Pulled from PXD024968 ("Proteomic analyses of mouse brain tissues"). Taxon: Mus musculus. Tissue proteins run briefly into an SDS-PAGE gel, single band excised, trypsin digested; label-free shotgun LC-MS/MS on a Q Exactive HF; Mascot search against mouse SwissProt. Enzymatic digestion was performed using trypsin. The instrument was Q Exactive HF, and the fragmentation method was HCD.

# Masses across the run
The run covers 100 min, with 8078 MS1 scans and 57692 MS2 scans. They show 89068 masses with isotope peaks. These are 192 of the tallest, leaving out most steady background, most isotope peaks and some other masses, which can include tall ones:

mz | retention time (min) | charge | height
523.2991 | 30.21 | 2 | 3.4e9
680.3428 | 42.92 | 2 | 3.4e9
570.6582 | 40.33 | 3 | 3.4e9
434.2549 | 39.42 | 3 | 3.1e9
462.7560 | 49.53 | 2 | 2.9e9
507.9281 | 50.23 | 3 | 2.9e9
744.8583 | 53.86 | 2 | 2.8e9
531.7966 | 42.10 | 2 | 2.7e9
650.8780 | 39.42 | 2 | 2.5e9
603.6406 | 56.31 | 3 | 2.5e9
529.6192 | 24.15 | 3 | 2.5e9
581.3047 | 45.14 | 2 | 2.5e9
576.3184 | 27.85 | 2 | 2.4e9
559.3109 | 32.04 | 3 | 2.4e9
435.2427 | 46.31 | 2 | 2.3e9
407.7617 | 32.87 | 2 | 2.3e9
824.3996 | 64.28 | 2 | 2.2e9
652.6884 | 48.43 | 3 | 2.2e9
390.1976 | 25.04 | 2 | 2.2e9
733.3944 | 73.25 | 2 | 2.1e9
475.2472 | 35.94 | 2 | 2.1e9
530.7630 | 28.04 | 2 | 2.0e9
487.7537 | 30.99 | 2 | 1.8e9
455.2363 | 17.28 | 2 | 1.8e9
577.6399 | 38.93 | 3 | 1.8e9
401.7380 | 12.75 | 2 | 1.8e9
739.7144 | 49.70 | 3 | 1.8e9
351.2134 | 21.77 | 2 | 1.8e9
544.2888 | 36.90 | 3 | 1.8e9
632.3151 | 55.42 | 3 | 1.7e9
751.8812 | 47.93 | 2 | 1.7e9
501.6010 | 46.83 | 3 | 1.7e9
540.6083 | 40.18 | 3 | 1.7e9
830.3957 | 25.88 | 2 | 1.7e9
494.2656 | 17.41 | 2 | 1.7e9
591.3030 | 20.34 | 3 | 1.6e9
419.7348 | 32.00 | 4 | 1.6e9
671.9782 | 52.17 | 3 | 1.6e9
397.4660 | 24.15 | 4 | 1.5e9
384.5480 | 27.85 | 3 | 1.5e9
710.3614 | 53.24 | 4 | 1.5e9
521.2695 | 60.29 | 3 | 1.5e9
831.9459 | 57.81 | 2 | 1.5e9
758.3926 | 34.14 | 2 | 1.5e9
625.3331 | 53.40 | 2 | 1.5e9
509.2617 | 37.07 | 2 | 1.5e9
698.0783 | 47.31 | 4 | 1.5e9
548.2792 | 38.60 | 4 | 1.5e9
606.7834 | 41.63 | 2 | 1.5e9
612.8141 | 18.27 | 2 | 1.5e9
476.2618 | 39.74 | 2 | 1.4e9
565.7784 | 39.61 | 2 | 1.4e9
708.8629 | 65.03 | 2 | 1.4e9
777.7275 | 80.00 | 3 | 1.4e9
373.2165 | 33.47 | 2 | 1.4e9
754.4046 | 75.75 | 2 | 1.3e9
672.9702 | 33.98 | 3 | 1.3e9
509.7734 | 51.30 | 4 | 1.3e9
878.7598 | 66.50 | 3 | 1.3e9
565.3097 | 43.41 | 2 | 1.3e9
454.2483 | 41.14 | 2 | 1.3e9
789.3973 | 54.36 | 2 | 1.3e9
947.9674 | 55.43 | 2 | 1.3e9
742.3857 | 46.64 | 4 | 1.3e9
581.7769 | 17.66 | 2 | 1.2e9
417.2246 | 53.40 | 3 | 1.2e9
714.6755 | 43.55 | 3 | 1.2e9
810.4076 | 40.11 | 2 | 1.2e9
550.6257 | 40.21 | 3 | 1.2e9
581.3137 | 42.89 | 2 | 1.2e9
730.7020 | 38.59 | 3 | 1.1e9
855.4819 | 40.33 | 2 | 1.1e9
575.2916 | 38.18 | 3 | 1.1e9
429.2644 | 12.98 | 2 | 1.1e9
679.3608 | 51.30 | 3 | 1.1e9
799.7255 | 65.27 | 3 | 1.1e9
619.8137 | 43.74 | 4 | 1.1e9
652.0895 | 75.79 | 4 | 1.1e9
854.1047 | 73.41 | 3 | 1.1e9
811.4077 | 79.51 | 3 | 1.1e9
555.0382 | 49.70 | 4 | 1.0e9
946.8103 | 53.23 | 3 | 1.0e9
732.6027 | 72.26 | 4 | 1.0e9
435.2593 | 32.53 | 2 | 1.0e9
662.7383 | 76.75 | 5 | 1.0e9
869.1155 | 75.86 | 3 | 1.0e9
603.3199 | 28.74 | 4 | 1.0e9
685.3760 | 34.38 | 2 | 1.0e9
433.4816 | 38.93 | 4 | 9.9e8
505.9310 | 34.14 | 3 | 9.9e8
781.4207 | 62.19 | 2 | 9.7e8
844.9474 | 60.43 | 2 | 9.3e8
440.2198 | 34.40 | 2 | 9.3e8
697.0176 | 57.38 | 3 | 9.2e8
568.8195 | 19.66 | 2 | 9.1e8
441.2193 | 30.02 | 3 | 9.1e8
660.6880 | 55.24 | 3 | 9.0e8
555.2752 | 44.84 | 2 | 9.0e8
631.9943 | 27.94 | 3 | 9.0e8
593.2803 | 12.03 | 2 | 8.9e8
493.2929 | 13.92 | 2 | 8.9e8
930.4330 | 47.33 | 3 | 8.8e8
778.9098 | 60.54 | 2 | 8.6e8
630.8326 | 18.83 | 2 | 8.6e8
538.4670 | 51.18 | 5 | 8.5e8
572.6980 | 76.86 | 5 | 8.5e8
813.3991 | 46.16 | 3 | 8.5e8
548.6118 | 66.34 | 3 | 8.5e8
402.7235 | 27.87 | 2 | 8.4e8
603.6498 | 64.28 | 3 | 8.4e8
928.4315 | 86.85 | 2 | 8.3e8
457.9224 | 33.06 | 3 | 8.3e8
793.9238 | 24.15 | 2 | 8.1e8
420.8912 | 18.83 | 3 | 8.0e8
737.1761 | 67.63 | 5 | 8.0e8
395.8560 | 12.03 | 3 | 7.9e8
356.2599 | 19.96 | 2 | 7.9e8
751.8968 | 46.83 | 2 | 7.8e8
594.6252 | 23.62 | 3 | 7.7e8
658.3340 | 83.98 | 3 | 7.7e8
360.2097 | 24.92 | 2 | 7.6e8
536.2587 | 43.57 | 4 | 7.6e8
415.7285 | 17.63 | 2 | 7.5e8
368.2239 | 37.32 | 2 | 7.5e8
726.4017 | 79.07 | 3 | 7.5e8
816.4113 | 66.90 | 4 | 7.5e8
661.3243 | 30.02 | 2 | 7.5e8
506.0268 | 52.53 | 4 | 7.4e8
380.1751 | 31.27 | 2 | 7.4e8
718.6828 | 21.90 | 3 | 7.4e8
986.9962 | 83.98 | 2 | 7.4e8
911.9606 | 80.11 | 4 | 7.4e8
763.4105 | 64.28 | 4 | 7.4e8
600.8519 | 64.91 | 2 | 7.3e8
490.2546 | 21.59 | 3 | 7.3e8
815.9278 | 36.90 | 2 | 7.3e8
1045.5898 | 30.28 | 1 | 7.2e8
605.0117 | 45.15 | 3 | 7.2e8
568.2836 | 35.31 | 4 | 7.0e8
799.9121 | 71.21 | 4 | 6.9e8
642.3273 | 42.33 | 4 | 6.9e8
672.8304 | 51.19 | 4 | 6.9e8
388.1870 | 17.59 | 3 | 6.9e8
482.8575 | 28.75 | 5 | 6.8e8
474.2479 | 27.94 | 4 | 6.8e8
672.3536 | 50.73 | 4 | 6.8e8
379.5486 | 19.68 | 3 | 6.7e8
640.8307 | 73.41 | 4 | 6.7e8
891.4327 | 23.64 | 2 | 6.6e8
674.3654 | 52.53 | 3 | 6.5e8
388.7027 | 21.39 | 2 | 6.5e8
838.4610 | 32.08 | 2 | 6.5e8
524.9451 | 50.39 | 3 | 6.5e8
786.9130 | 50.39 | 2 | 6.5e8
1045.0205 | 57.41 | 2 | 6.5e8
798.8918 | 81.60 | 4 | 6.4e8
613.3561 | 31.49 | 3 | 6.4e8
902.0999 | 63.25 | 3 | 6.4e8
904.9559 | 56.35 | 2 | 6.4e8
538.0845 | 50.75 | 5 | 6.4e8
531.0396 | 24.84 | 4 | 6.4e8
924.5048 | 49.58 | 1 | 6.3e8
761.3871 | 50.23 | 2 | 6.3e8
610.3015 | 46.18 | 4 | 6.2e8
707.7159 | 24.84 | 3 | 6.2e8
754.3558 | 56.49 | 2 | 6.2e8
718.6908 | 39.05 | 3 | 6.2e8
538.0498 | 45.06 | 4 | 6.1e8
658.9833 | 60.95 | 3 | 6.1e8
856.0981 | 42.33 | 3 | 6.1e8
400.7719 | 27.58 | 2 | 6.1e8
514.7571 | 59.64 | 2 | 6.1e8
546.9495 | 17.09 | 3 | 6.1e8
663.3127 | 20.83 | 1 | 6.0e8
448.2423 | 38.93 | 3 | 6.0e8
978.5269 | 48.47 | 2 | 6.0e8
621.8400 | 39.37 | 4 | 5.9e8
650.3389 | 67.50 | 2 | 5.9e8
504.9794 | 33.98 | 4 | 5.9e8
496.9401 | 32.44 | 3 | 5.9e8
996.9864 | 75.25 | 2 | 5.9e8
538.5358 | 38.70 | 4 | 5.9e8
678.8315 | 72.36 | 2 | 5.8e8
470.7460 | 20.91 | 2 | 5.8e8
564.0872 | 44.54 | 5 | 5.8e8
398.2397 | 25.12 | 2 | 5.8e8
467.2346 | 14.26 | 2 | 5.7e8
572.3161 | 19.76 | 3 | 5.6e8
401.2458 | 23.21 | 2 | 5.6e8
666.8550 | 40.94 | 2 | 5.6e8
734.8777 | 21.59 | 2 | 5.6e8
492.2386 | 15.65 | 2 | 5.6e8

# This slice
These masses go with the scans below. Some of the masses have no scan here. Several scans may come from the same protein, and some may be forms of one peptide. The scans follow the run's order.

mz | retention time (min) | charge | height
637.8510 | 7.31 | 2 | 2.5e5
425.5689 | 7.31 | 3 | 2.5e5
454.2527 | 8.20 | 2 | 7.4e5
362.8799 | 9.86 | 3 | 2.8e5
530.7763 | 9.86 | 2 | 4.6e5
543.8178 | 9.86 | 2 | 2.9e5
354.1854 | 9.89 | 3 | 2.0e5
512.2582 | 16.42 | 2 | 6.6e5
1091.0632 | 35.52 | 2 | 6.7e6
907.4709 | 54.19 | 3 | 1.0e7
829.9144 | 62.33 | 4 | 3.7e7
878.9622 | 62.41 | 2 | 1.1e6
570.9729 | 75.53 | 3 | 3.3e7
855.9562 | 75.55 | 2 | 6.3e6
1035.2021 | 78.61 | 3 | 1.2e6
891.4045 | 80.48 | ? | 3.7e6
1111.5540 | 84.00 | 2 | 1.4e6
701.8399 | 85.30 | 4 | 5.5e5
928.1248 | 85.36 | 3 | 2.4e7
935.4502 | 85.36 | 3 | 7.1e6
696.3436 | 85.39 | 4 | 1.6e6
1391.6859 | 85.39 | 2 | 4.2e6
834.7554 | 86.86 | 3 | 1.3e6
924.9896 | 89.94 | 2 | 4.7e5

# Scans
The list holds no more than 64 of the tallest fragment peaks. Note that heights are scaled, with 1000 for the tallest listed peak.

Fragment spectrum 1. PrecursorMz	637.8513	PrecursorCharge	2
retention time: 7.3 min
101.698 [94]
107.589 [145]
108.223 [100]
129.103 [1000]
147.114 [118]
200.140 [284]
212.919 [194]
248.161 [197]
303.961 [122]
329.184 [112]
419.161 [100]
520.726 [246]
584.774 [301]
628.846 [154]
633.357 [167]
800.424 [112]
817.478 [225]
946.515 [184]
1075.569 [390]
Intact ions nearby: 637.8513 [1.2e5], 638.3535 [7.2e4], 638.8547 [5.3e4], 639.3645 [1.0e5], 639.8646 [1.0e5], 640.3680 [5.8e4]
Assigned peaks: y1 +K 147.114; y2 +T 248.161; y5 +QKE 633.357; y7 +AL 817.478; y8 +E 946.515; y9 +E 1075.569; b2 +AK 200.140; b3 +E 329.184; y1-H2O 129.103; precursor-H2O++ 628.846
Leading candidate: AKEEALQKETK
Match confidence: almost certain, 99%
Also possible: none close

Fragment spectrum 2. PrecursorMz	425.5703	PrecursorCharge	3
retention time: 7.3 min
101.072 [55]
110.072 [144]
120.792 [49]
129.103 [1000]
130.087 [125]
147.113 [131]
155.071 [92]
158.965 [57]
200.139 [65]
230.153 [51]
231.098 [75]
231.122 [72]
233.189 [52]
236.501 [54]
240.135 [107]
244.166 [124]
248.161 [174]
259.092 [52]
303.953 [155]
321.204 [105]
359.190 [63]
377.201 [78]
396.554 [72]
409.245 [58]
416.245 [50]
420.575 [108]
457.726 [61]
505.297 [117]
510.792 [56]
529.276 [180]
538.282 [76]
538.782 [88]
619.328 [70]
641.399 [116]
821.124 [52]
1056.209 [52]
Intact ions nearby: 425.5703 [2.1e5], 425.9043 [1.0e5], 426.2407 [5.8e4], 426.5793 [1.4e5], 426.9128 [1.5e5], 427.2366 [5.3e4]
The same neutral mass as scan 1, in a different charge state and at about the same time. The peaks in common include scan 1's b2, y1 and y2.
Assigned peaks: y1 +K 147.113; y2 +T 248.161; y3 +E 377.201; y4 +K 505.297; y7++ +ALQ 409.245; y9++ +EE 538.282; b2 +AK 200.139; y1-H2O 129.103; y1-NH3 130.087; y2-H2O 230.153; y3-H2O 359.190; y9-H2O++ 529.276; imm. Q 101.072; y9++ 13C 538.782
Leading candidate: AKEEALQKETK
Match confidence: almost certain, 99%
Also possible: none close

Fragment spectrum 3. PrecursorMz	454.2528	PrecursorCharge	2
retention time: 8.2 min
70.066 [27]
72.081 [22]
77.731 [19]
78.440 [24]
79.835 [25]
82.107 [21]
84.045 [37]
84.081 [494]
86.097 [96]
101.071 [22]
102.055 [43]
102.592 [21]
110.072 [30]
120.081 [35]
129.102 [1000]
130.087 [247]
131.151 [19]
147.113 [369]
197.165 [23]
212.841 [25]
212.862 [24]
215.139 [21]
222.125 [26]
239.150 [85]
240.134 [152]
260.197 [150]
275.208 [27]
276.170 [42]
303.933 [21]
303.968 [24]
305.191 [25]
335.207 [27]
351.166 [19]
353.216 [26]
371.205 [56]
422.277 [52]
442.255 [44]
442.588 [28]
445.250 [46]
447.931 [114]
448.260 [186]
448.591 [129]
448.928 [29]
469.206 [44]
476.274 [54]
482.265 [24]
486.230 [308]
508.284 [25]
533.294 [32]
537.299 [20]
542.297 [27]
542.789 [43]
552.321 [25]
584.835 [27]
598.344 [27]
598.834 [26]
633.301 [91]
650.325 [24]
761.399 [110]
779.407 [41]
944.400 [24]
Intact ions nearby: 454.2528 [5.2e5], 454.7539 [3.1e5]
Assigned peaks: y1 +K 147.113; y2 +K 275.208; y3 +F 422.277; y4 +D 537.299; b3 +RVD 371.205; b4 +D 486.230; b5 +F 633.301; b6 +K 761.399; y1-H2O 129.102; y1-NH3 130.087; b2-NH3 239.150; b4-NH3 469.206; precursor-H2O++ 445.250; imm. V 72.081; imm. K-NH3 84.081; imm. F 120.081
Leading candidate: RVDDFKK
Match confidence: almost certain, 99%
Also possible: none close

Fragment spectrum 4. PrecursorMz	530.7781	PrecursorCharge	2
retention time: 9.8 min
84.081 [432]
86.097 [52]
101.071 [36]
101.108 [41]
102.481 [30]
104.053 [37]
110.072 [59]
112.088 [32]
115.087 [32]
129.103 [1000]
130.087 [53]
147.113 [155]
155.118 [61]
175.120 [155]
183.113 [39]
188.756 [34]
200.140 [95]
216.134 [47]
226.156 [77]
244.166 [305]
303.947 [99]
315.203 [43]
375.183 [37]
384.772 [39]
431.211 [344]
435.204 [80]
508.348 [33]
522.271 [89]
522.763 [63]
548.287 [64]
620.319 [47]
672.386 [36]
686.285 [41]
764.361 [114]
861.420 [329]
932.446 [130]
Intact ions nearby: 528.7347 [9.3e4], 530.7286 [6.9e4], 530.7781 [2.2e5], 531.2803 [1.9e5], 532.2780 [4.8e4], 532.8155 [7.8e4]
Assigned peaks: y1 +K 147.113; y3 +C[Carbamidomethyl]Q 435.204; y4 +I 548.287; y6 +SE 764.361; y7 +P 861.420; y7++ 431.211; y8 +A 932.446; b2 +KA 200.140; y1-H2O 129.103; y1-NH3 130.087; b2-NH3 183.113; a1 101.108; imm. K-NH3 84.081; imm. L/I 86.097; imm. Q 101.071
Leading candidate: KAPSEIC[Carbamidomethyl]QK
Match confidence: almost certain, 99%
Also possible: none close

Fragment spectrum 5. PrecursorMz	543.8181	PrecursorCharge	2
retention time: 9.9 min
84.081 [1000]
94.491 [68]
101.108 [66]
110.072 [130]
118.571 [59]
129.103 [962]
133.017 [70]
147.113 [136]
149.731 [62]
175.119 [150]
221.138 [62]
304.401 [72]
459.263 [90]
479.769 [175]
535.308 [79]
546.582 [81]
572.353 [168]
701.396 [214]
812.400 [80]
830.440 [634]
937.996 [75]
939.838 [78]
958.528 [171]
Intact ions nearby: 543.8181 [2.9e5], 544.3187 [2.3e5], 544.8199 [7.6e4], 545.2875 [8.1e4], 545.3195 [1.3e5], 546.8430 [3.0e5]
Assigned peaks: y1 +R 175.119; y4 +NAV 459.263; y5 +L 572.353; y6 +E 701.396; y7 +E 830.440; y8 +K 958.528; y8++ 479.769; a1 101.108; precursor-NH3++ 535.308; imm. K-NH3 84.081
Leading candidate: KKEELNAVR
Match confidence: almost certain, 99%
Also possible: none close

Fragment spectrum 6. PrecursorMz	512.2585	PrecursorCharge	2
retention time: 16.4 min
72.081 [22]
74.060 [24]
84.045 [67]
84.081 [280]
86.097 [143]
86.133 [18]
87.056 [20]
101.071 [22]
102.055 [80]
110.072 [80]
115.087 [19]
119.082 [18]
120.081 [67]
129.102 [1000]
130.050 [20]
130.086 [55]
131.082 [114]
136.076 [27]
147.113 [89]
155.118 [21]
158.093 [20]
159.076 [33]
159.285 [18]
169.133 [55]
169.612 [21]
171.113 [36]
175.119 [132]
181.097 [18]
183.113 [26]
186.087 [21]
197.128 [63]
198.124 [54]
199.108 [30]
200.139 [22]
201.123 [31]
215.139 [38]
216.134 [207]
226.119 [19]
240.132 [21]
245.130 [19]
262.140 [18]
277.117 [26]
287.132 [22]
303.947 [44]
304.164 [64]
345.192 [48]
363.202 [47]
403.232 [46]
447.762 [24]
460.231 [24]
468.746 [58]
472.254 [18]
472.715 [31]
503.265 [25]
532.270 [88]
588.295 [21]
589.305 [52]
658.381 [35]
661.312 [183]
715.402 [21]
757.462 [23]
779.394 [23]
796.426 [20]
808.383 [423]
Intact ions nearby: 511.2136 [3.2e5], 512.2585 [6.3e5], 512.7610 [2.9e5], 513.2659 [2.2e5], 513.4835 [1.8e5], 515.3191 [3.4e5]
Assigned peaks: y1 +R 175.119; y2 +E 304.164; y3 +V 403.232; y4 +E 532.270; y5 +E 661.312; y6 +F 808.383; y7++ +K 468.746; b2 +SK 216.134; b3 +F 363.202; y1-NH3 158.093; y2-NH3 287.132; y7-NH3++ 460.231; b2-H2O 198.124; b2-NH3 199.108; b3-H2O 345.192; imm. V 72.081; imm. E-H2O 84.045; imm. K-NH3 84.081; imm. E 102.055; imm. F 120.081
Leading candidate: SKFEEVER
Match confidence: almost certain, 99%
Also possible: none close

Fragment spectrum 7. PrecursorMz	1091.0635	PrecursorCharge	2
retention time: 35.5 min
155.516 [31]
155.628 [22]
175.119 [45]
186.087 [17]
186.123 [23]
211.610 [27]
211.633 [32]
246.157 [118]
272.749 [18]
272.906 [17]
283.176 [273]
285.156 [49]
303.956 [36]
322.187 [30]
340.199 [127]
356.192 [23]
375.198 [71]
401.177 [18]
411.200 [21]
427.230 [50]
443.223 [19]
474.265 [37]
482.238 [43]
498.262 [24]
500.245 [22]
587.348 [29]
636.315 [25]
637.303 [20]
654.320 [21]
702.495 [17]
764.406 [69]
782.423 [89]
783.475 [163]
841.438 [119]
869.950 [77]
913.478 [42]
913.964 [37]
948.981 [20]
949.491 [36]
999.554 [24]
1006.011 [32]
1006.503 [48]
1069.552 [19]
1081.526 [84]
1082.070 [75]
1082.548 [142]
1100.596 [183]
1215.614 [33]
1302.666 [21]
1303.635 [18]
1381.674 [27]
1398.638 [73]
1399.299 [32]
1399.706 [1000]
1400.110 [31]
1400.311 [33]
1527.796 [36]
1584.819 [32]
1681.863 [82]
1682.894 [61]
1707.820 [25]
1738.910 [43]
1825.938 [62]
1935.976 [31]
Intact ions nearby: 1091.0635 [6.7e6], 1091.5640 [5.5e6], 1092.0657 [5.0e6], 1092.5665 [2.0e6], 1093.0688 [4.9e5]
Assigned peaks: -
Leading candidate: no confident match

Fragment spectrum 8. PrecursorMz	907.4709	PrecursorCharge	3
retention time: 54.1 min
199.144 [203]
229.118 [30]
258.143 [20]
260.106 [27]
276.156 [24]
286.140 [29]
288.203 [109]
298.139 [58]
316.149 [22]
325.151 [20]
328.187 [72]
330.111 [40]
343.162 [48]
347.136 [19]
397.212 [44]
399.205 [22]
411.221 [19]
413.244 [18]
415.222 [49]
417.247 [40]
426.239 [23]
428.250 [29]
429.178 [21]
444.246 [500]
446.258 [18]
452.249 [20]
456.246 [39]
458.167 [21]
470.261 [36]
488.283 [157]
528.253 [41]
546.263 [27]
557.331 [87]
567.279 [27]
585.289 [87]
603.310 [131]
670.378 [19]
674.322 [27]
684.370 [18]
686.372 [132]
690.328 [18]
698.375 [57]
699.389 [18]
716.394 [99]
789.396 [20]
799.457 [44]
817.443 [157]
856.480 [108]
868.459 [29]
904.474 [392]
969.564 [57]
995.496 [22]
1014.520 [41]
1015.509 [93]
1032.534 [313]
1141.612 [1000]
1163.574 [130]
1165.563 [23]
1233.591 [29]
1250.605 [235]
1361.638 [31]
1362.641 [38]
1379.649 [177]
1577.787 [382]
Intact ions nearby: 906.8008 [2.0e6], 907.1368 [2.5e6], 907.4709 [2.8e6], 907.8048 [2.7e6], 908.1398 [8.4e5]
Assigned peaks: y2 +IR 288.203; y3 +E 417.247; y4 +A 488.283; y5 +N[Deamidated] 603.310; y9-NH3 1015.509; b3-H2O 330.111; b5-H2O 458.167
Leading candidate: AM[Oxidation]EGAGTDEKTLIEILATRTN[Deamidated]AEIR
Match confidence: about even, 40%
Also possible: AM[Oxidation]EGAGTDEKTLIEILATRTNAEIR selected as M+1 (less likely, 20%)
A deamidated peptide is hard to tell from a heavier isotope of the unmodified one.

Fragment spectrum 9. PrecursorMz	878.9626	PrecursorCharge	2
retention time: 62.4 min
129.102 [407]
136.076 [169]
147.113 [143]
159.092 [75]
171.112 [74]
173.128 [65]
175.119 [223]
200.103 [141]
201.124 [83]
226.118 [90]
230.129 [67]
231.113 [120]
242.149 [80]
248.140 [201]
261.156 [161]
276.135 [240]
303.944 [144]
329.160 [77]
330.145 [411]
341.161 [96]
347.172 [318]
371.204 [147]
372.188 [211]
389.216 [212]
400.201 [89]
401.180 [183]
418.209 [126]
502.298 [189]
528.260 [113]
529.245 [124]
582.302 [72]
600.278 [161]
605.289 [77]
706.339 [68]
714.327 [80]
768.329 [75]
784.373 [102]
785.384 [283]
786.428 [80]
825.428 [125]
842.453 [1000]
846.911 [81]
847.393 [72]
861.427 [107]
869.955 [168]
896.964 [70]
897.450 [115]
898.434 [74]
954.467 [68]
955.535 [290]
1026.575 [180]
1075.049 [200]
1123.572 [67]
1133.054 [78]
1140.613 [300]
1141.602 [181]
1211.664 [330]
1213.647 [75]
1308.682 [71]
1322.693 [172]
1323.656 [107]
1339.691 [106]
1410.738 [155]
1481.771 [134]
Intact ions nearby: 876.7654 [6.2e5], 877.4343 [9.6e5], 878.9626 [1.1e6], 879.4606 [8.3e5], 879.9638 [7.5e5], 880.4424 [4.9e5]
Assigned peaks: y1 +K 147.113; y2 +N 261.156; y3 +Q 389.216; y4 +I 502.298; y7 +GPW 842.453; y8 +I 955.535; y9 +A 1026.575; y10 +N 1140.613; y11 +A 1211.664; y13 +AQ 1410.738; y14 +A 1481.771; b2 +QF 276.135; b3 +A 347.172; b4 +A 418.209; y1-H2O 129.102; y3-H2O 371.204; y3-NH3 372.188; y7-NH3 825.428; y12-NH3 1322.693; b3-H2O 329.160; b3-NH3 330.145; b4-H2O 400.201; b4-NH3 401.180; b5-H2O 528.260; b5-NH3 529.245; b6-NH3 600.278; b7-NH3 714.327; b8-H2O 784.373; b9-H2O 897.450; b9-NH3 898.434; a2 248.140; precursor-H2O++ 869.955; internal IG 171.112; internal AQ 200.103; internal IQ 242.149; internal GPW 341.161; imm. W 159.092
Leading candidate: QFAAQANAIGPWIQNK
Match confidence: almost certain, 99%
Also possible: none close

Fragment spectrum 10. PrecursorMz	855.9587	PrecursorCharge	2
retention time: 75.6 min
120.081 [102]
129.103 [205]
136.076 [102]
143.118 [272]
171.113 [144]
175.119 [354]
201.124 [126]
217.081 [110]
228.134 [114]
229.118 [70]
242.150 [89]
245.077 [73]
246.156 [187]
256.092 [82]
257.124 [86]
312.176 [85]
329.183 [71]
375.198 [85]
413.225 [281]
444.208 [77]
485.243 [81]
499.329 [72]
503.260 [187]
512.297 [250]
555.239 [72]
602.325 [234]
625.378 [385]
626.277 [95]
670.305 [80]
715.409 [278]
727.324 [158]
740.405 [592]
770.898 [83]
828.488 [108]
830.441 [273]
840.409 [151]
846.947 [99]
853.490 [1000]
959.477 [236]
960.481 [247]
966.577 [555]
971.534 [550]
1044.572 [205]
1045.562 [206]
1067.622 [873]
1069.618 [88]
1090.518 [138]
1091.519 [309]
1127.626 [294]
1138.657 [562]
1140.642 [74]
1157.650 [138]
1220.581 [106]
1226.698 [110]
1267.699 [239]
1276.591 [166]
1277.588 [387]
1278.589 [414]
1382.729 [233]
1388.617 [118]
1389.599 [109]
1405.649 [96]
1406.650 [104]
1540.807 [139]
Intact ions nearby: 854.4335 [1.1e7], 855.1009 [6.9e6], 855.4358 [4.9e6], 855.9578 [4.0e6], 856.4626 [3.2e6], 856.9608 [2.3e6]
Assigned peaks: y1 +R 175.119; y2 +H 312.176; y3 +T 413.225; y4 +V 512.297; y5 +I 625.378; y6 +D 740.405; y7 +I 853.490; y8 +I 966.577; y9 +T 1067.622; y10 +A 1138.657; y11 +E 1267.699; y12 +D 1382.729; y14 +GT 1540.807; y14++ 770.898; b2 +GI 171.113; b3 +G 228.134; b4 +T 329.183; b5 +D 444.208; b6-H2O 555.239; b7-H2O 626.277; b8-H2O 727.324; b9-H2O 840.409; a2 143.118; precursor-H2O++ 846.947; internal VT 201.124; internal TD 217.081; internal ID 229.118; internal DE 245.077
Leading candidate: GIGTDEATIIDIVTHR
Match confidence: almost certain, 99%
Also possible: none close

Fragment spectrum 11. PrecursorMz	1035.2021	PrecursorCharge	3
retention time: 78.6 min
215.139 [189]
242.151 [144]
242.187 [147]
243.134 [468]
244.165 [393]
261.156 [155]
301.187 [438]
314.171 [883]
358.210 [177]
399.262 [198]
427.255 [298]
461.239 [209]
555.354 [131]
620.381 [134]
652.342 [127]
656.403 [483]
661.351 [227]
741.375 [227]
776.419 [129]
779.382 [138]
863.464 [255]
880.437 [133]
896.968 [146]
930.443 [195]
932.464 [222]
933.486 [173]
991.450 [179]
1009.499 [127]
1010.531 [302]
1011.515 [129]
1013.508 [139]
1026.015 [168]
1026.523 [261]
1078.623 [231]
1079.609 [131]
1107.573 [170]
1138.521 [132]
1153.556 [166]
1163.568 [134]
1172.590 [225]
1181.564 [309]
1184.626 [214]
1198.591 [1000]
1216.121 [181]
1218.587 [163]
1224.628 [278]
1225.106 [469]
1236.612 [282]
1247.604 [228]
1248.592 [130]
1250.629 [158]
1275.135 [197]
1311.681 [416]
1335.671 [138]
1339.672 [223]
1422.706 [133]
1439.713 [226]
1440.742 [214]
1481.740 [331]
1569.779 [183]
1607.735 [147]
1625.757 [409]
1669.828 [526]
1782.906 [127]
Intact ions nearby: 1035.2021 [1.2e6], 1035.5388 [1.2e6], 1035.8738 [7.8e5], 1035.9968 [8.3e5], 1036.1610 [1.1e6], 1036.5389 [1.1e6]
Assigned peaks: y2 +PK 244.165; y3 +N 358.210; y7 776.419; y8 +S 863.464; y9 +F 1010.531; y11 +GM 1198.591; y12 +I 1311.681; y13 +Q 1439.713; y15 +TE 1669.828; y16 +I 1782.906; y22++ 1224.628; y23++ +T 1275.135; b2 +LE 243.134; b3 +A 314.171; b4 +L 427.255; b5 +K 555.354; b6 +T 656.403; b11 1184.626; b12++ +H 661.351; b16++ 896.968; y11-NH3 1181.564; y13-NH3 1422.706; b10-H2O 1079.609; b12-H2O++ 652.342; a2 215.139; a4 399.262; internal QI 242.151; internal LK 242.187
Leading candidate: LEALKTPGTWSHITEQIGMFSFTGLNPK
Match confidence: almost certain, 99%
Also possible: none close

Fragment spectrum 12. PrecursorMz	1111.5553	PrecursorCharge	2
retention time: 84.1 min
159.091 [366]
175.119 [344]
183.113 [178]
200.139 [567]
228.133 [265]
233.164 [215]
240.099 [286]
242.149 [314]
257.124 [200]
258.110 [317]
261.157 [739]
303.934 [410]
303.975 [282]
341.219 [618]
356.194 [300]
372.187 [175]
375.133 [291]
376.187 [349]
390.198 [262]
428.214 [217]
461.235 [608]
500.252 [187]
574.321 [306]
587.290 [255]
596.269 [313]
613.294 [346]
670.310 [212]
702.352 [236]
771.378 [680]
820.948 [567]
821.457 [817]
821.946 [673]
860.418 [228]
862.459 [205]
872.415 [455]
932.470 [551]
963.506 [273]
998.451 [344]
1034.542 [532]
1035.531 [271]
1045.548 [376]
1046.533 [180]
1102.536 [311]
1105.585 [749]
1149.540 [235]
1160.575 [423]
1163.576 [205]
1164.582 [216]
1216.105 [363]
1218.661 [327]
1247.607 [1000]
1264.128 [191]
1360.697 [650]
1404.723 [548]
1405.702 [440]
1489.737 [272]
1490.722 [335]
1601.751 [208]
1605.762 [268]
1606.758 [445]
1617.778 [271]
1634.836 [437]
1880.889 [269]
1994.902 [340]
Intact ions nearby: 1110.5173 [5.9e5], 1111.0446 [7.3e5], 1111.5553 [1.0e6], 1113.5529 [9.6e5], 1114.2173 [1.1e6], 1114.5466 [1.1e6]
Assigned peaks: y1 +R 175.119; y7 862.459; y8 +T 963.506; y9 +A 1034.542; y10 +A 1105.585; y11 +L 1218.661; y12 +W 1404.723; y14 +TE 1634.836; y18++ 1046.533; b3 +EMN 375.133; b5 +VL 587.290; b6-H2O 670.310; precursor-NH3++ 1102.536; internal EWLA 500.252; imm. W 159.091
Leading candidate: EMNVLTEWLAATDTELTKR selected as M+1
Match confidence: highly likely, 85%
Also possible: none close

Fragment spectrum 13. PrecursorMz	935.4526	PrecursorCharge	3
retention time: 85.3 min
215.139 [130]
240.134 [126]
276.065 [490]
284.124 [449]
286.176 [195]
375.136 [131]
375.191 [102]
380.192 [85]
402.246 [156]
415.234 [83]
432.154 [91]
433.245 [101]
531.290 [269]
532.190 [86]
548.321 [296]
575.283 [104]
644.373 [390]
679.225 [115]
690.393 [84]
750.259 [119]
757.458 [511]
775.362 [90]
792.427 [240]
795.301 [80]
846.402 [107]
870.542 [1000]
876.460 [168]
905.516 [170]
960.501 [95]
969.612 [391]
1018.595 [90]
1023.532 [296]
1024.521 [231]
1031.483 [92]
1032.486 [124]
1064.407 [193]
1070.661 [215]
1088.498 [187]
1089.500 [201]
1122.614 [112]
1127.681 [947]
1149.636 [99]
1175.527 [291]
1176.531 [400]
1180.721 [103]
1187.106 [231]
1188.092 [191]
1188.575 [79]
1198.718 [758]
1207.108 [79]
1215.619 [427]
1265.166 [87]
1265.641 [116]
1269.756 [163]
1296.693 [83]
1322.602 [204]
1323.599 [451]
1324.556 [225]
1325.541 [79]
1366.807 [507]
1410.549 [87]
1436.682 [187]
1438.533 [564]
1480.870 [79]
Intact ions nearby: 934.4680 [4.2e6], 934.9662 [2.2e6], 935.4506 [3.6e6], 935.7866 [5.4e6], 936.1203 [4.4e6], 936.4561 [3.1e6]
Assigned peaks: y3 +NLR 402.246; y4 +E 531.290; y5 +L 644.373; y6 +L 757.458; y7 +I 870.542; y8 +V 969.612; y9 +T 1070.661; y10 +G 1127.681; y11 +A 1198.718; y12 +A 1269.756; y13 +P 1366.807; y19++ 1024.521; y22++ +PEV 1187.106; y23++ +G 1215.619; b2 +DC[Carbamidomethyl] 276.065; b3 +V 375.136; b4 +G 432.154; b13 1438.533; a13 1410.549; internal PAA 240.134; internal GPE 284.124
Leading candidate: DC[Carbamidomethyl]VGPEVENAC[Carbamidomethyl]ANPAAGTVILLENLR and a sodium ion in place of a proton (+21.982 Da), position not fixed by the fragments
Match confidence: highly likely, 90%
Also possible: none close

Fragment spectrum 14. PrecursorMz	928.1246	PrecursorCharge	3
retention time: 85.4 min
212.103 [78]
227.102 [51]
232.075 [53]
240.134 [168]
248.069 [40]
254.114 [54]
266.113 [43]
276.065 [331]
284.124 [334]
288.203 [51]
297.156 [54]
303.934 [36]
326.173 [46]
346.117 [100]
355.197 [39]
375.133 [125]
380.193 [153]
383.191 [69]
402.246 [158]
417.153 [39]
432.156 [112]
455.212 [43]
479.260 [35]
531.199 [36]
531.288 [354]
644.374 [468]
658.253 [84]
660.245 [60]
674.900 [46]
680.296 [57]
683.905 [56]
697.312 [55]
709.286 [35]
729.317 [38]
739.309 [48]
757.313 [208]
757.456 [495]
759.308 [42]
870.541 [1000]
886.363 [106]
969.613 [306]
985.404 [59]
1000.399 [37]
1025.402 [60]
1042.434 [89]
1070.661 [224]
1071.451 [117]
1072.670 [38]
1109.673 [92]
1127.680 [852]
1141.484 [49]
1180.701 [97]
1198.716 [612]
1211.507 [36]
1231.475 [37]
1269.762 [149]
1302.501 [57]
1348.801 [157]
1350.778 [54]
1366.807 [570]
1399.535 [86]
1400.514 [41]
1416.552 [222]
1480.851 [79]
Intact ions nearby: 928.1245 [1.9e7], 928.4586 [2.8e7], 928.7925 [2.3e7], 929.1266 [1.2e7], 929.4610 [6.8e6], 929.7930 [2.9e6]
Against scan 13, this peptide measures about 21.98 Da lighter. The peaks in common include that scan's y6, y7, y8, y9, y10, y11, y12 and y13. Shifted by that mass: scan 13's b13 to 1416.552.
Assigned peaks: y2 +LR 288.203; y3 +N 402.246; y4 +E 531.288; y5 +L 644.374; y6 +L 757.456; y7 +I 870.541; y8 +V 969.613; y9 +T 1070.661; y10 +G 1127.680; y11 +A 1198.716; y12 +A 1269.762; y13 +P 1366.807; y13++ 683.905; y14 +N 1480.851; b2 +DC[Carbamidomethyl] 276.065; b3 +V 375.133; b4 +G 432.156; b6 +PE 658.253; b7 +V 757.313; b8 +E 886.363; b9 +N 1000.399; b10 +A 1071.451; b11 +C[Carbamidomethyl] 1231.475; b12 +A 1302.501; b13 +N 1416.552; y10-H2O 1109.673; y11-H2O 1180.701; y13-H2O 1348.801; y13-H2O++ 674.900; b7-H2O 739.309; b13-NH3 1399.535; a2 248.069; internal NP 212.103; internal PE 227.102; internal AC[Carbamidomethyl] 232.075; internal PAA 240.134; internal GPE-H2O 266.113; internal GPE 284.124; internal PAAG 297.156; internal PEV 326.173; internal NAC[Carbamidomethyl] 346.117; internal VGPE 383.191; internal NAC[Carbamidomethyl]A 417.153; internal PEVE 455.212
Leading candidate: DC[Carbamidomethyl]VGPEVENAC[Carbamidomethyl]ANPAAGTVILLENLR
Match confidence: almost certain, 99%
Also possible: none close

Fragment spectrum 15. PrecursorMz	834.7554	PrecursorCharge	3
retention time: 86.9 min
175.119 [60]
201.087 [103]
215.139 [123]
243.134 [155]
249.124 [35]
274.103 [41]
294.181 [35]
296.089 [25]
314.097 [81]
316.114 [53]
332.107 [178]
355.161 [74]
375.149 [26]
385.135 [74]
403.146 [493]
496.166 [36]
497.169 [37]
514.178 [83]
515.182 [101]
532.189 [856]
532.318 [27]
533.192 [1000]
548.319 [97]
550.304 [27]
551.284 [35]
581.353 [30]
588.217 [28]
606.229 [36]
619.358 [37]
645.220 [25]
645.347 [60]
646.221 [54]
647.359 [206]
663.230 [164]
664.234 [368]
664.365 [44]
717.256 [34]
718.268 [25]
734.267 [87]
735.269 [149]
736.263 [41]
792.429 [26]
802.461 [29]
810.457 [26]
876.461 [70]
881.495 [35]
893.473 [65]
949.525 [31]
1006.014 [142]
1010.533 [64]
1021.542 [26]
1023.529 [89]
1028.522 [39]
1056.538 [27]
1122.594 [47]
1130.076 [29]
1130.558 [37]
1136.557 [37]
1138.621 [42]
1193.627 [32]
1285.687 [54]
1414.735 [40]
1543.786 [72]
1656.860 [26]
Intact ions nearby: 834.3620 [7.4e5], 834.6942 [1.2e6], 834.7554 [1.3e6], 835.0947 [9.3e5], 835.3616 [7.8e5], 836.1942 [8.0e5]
Assigned peaks: y1 +R 175.119; y4 +LFD 550.304; y6 +FL 810.457; y7 +A 881.495; y8 +E 1010.533; y9 +K 1138.621; y10 +F 1285.687; y11 +E 1414.735; y12 +E 1543.786; y13 +I 1656.860; y16++ +PEQ 1006.014; y17++ +T 1056.538; y18++ +F 1130.076; b2 +IE 243.134; y6-H2O 792.429; a2 215.139
Leading candidate: IEFTPEQIEEFKEAFLLFDR selected as M+1
Match confidence: highly likely, 90%
Also possible: none close

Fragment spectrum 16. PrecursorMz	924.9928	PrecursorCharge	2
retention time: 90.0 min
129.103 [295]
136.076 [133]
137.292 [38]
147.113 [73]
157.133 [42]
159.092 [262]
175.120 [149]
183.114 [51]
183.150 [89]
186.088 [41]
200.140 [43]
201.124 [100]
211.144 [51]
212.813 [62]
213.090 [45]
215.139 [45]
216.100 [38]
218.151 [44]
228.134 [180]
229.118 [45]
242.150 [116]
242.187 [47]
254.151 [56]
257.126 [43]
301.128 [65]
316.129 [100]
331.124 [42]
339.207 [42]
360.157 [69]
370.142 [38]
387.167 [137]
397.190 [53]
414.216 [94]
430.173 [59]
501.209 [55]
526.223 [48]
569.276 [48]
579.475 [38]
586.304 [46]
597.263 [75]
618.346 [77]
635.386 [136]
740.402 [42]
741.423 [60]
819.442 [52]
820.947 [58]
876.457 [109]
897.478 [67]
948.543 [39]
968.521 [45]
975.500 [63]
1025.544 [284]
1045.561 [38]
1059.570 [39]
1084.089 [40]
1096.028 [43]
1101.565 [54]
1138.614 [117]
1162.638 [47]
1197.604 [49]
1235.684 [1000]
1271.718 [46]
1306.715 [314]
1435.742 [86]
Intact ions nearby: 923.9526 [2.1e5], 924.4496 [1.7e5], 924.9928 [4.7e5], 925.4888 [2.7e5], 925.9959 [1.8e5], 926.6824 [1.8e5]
Assigned peaks: y1 +R 175.120; y5 635.386; y7 +FD 897.478; y8 +A 968.521; y9 +G 1025.544; y10 +L 1138.614; y11 +P 1235.684; y11++ 618.346; y12 +A 1306.715; y13 +E 1435.742; b2 +LN 228.134; b3 +W 414.216; b3-NH3 397.190; b4-NH3 526.223; b5-NH3 597.263; a2 200.140; internal PL-CO 183.150; internal PL 211.144; internal LGA 242.150; internal NW 301.128; internal WE 316.129; internal WEA 387.167; internal NWE 430.173; internal NWEA 501.209; imm. W 159.092
Leading candidate: LNWEAPLGAFDSFLLR
Match confidence: highly likely, 90%
Also possible: none close

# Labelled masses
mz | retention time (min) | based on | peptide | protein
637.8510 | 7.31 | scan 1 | AKEEALQKETK | Dmd
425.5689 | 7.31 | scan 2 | AKEEALQKETK | Dmd
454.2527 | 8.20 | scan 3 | RVDDFKK | Cavin1
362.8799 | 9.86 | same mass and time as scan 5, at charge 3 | KKEELNAVR | Dmd
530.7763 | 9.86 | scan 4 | KAPSEIC[Carbamidomethyl]QK | Dmd
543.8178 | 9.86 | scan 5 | KKEELNAVR | Dmd
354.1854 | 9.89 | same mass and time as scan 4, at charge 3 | KAPSEIC[Carbamidomethyl]QK | Dmd
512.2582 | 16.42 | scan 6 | SKFEEVER | Prkcsh
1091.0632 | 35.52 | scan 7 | unknown | -
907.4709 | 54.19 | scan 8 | AM[Oxidation]EGAGTDEKTLIEILATRTN[Deamidated]AEIR (only a guess) | Anxa6, if the peptide is right
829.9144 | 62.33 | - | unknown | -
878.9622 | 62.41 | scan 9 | QFAAQANAIGPWIQNK | Actn2
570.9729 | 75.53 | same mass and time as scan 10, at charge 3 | GIGTDEATIIDIVTHR | Anxa6
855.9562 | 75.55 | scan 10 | GIGTDEATIIDIVTHR | Anxa6
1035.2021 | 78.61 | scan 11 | LEALKTPGTWSHITEQIGMFSFTGLNPK | Got1
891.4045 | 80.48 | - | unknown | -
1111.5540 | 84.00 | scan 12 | EMNVLTEWLAATDTELTKR selected as M+1 | Dmd
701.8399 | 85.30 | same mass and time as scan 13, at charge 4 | DC[Carbamidomethyl]VGPEVENAC[Carbamidomethyl]ANPAAGTVILLENLR and a sodium ion in place of a proton (+21.982 Da), position not fixed by the fragments | Pgk1
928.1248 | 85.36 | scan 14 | DC[Carbamidomethyl]VGPEVENAC[Carbamidomethyl]ANPAAGTVILLENLR | Pgk1
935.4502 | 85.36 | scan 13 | DC[Carbamidomethyl]VGPEVENAC[Carbamidomethyl]ANPAAGTVILLENLR and a sodium ion in place of a proton (+21.982 Da), position not fixed by the fragments | Pgk1
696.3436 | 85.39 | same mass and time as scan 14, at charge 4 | DC[Carbamidomethyl]VGPEVENAC[Carbamidomethyl]ANPAAGTVILLENLR | Pgk1
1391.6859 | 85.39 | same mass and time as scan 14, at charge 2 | DC[Carbamidomethyl]VGPEVENAC[Carbamidomethyl]ANPAAGTVILLENLR | Pgk1
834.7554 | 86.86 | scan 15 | IEFTPEQIEEFKEAFLLFDR selected as M+1 | Myl3
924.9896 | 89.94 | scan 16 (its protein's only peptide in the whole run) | LNWEAPLGAFDSFLLR | Tnxb (rests on one peptide)

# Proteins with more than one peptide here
- Scans 1, 2, 4, 5 and 12: 4 peptides of Dystrophin (Dmd, P11531). These scans cover residues 1011-1019, 1205-1215, 1581-1599 and 1924-1932 of its 3678 residues.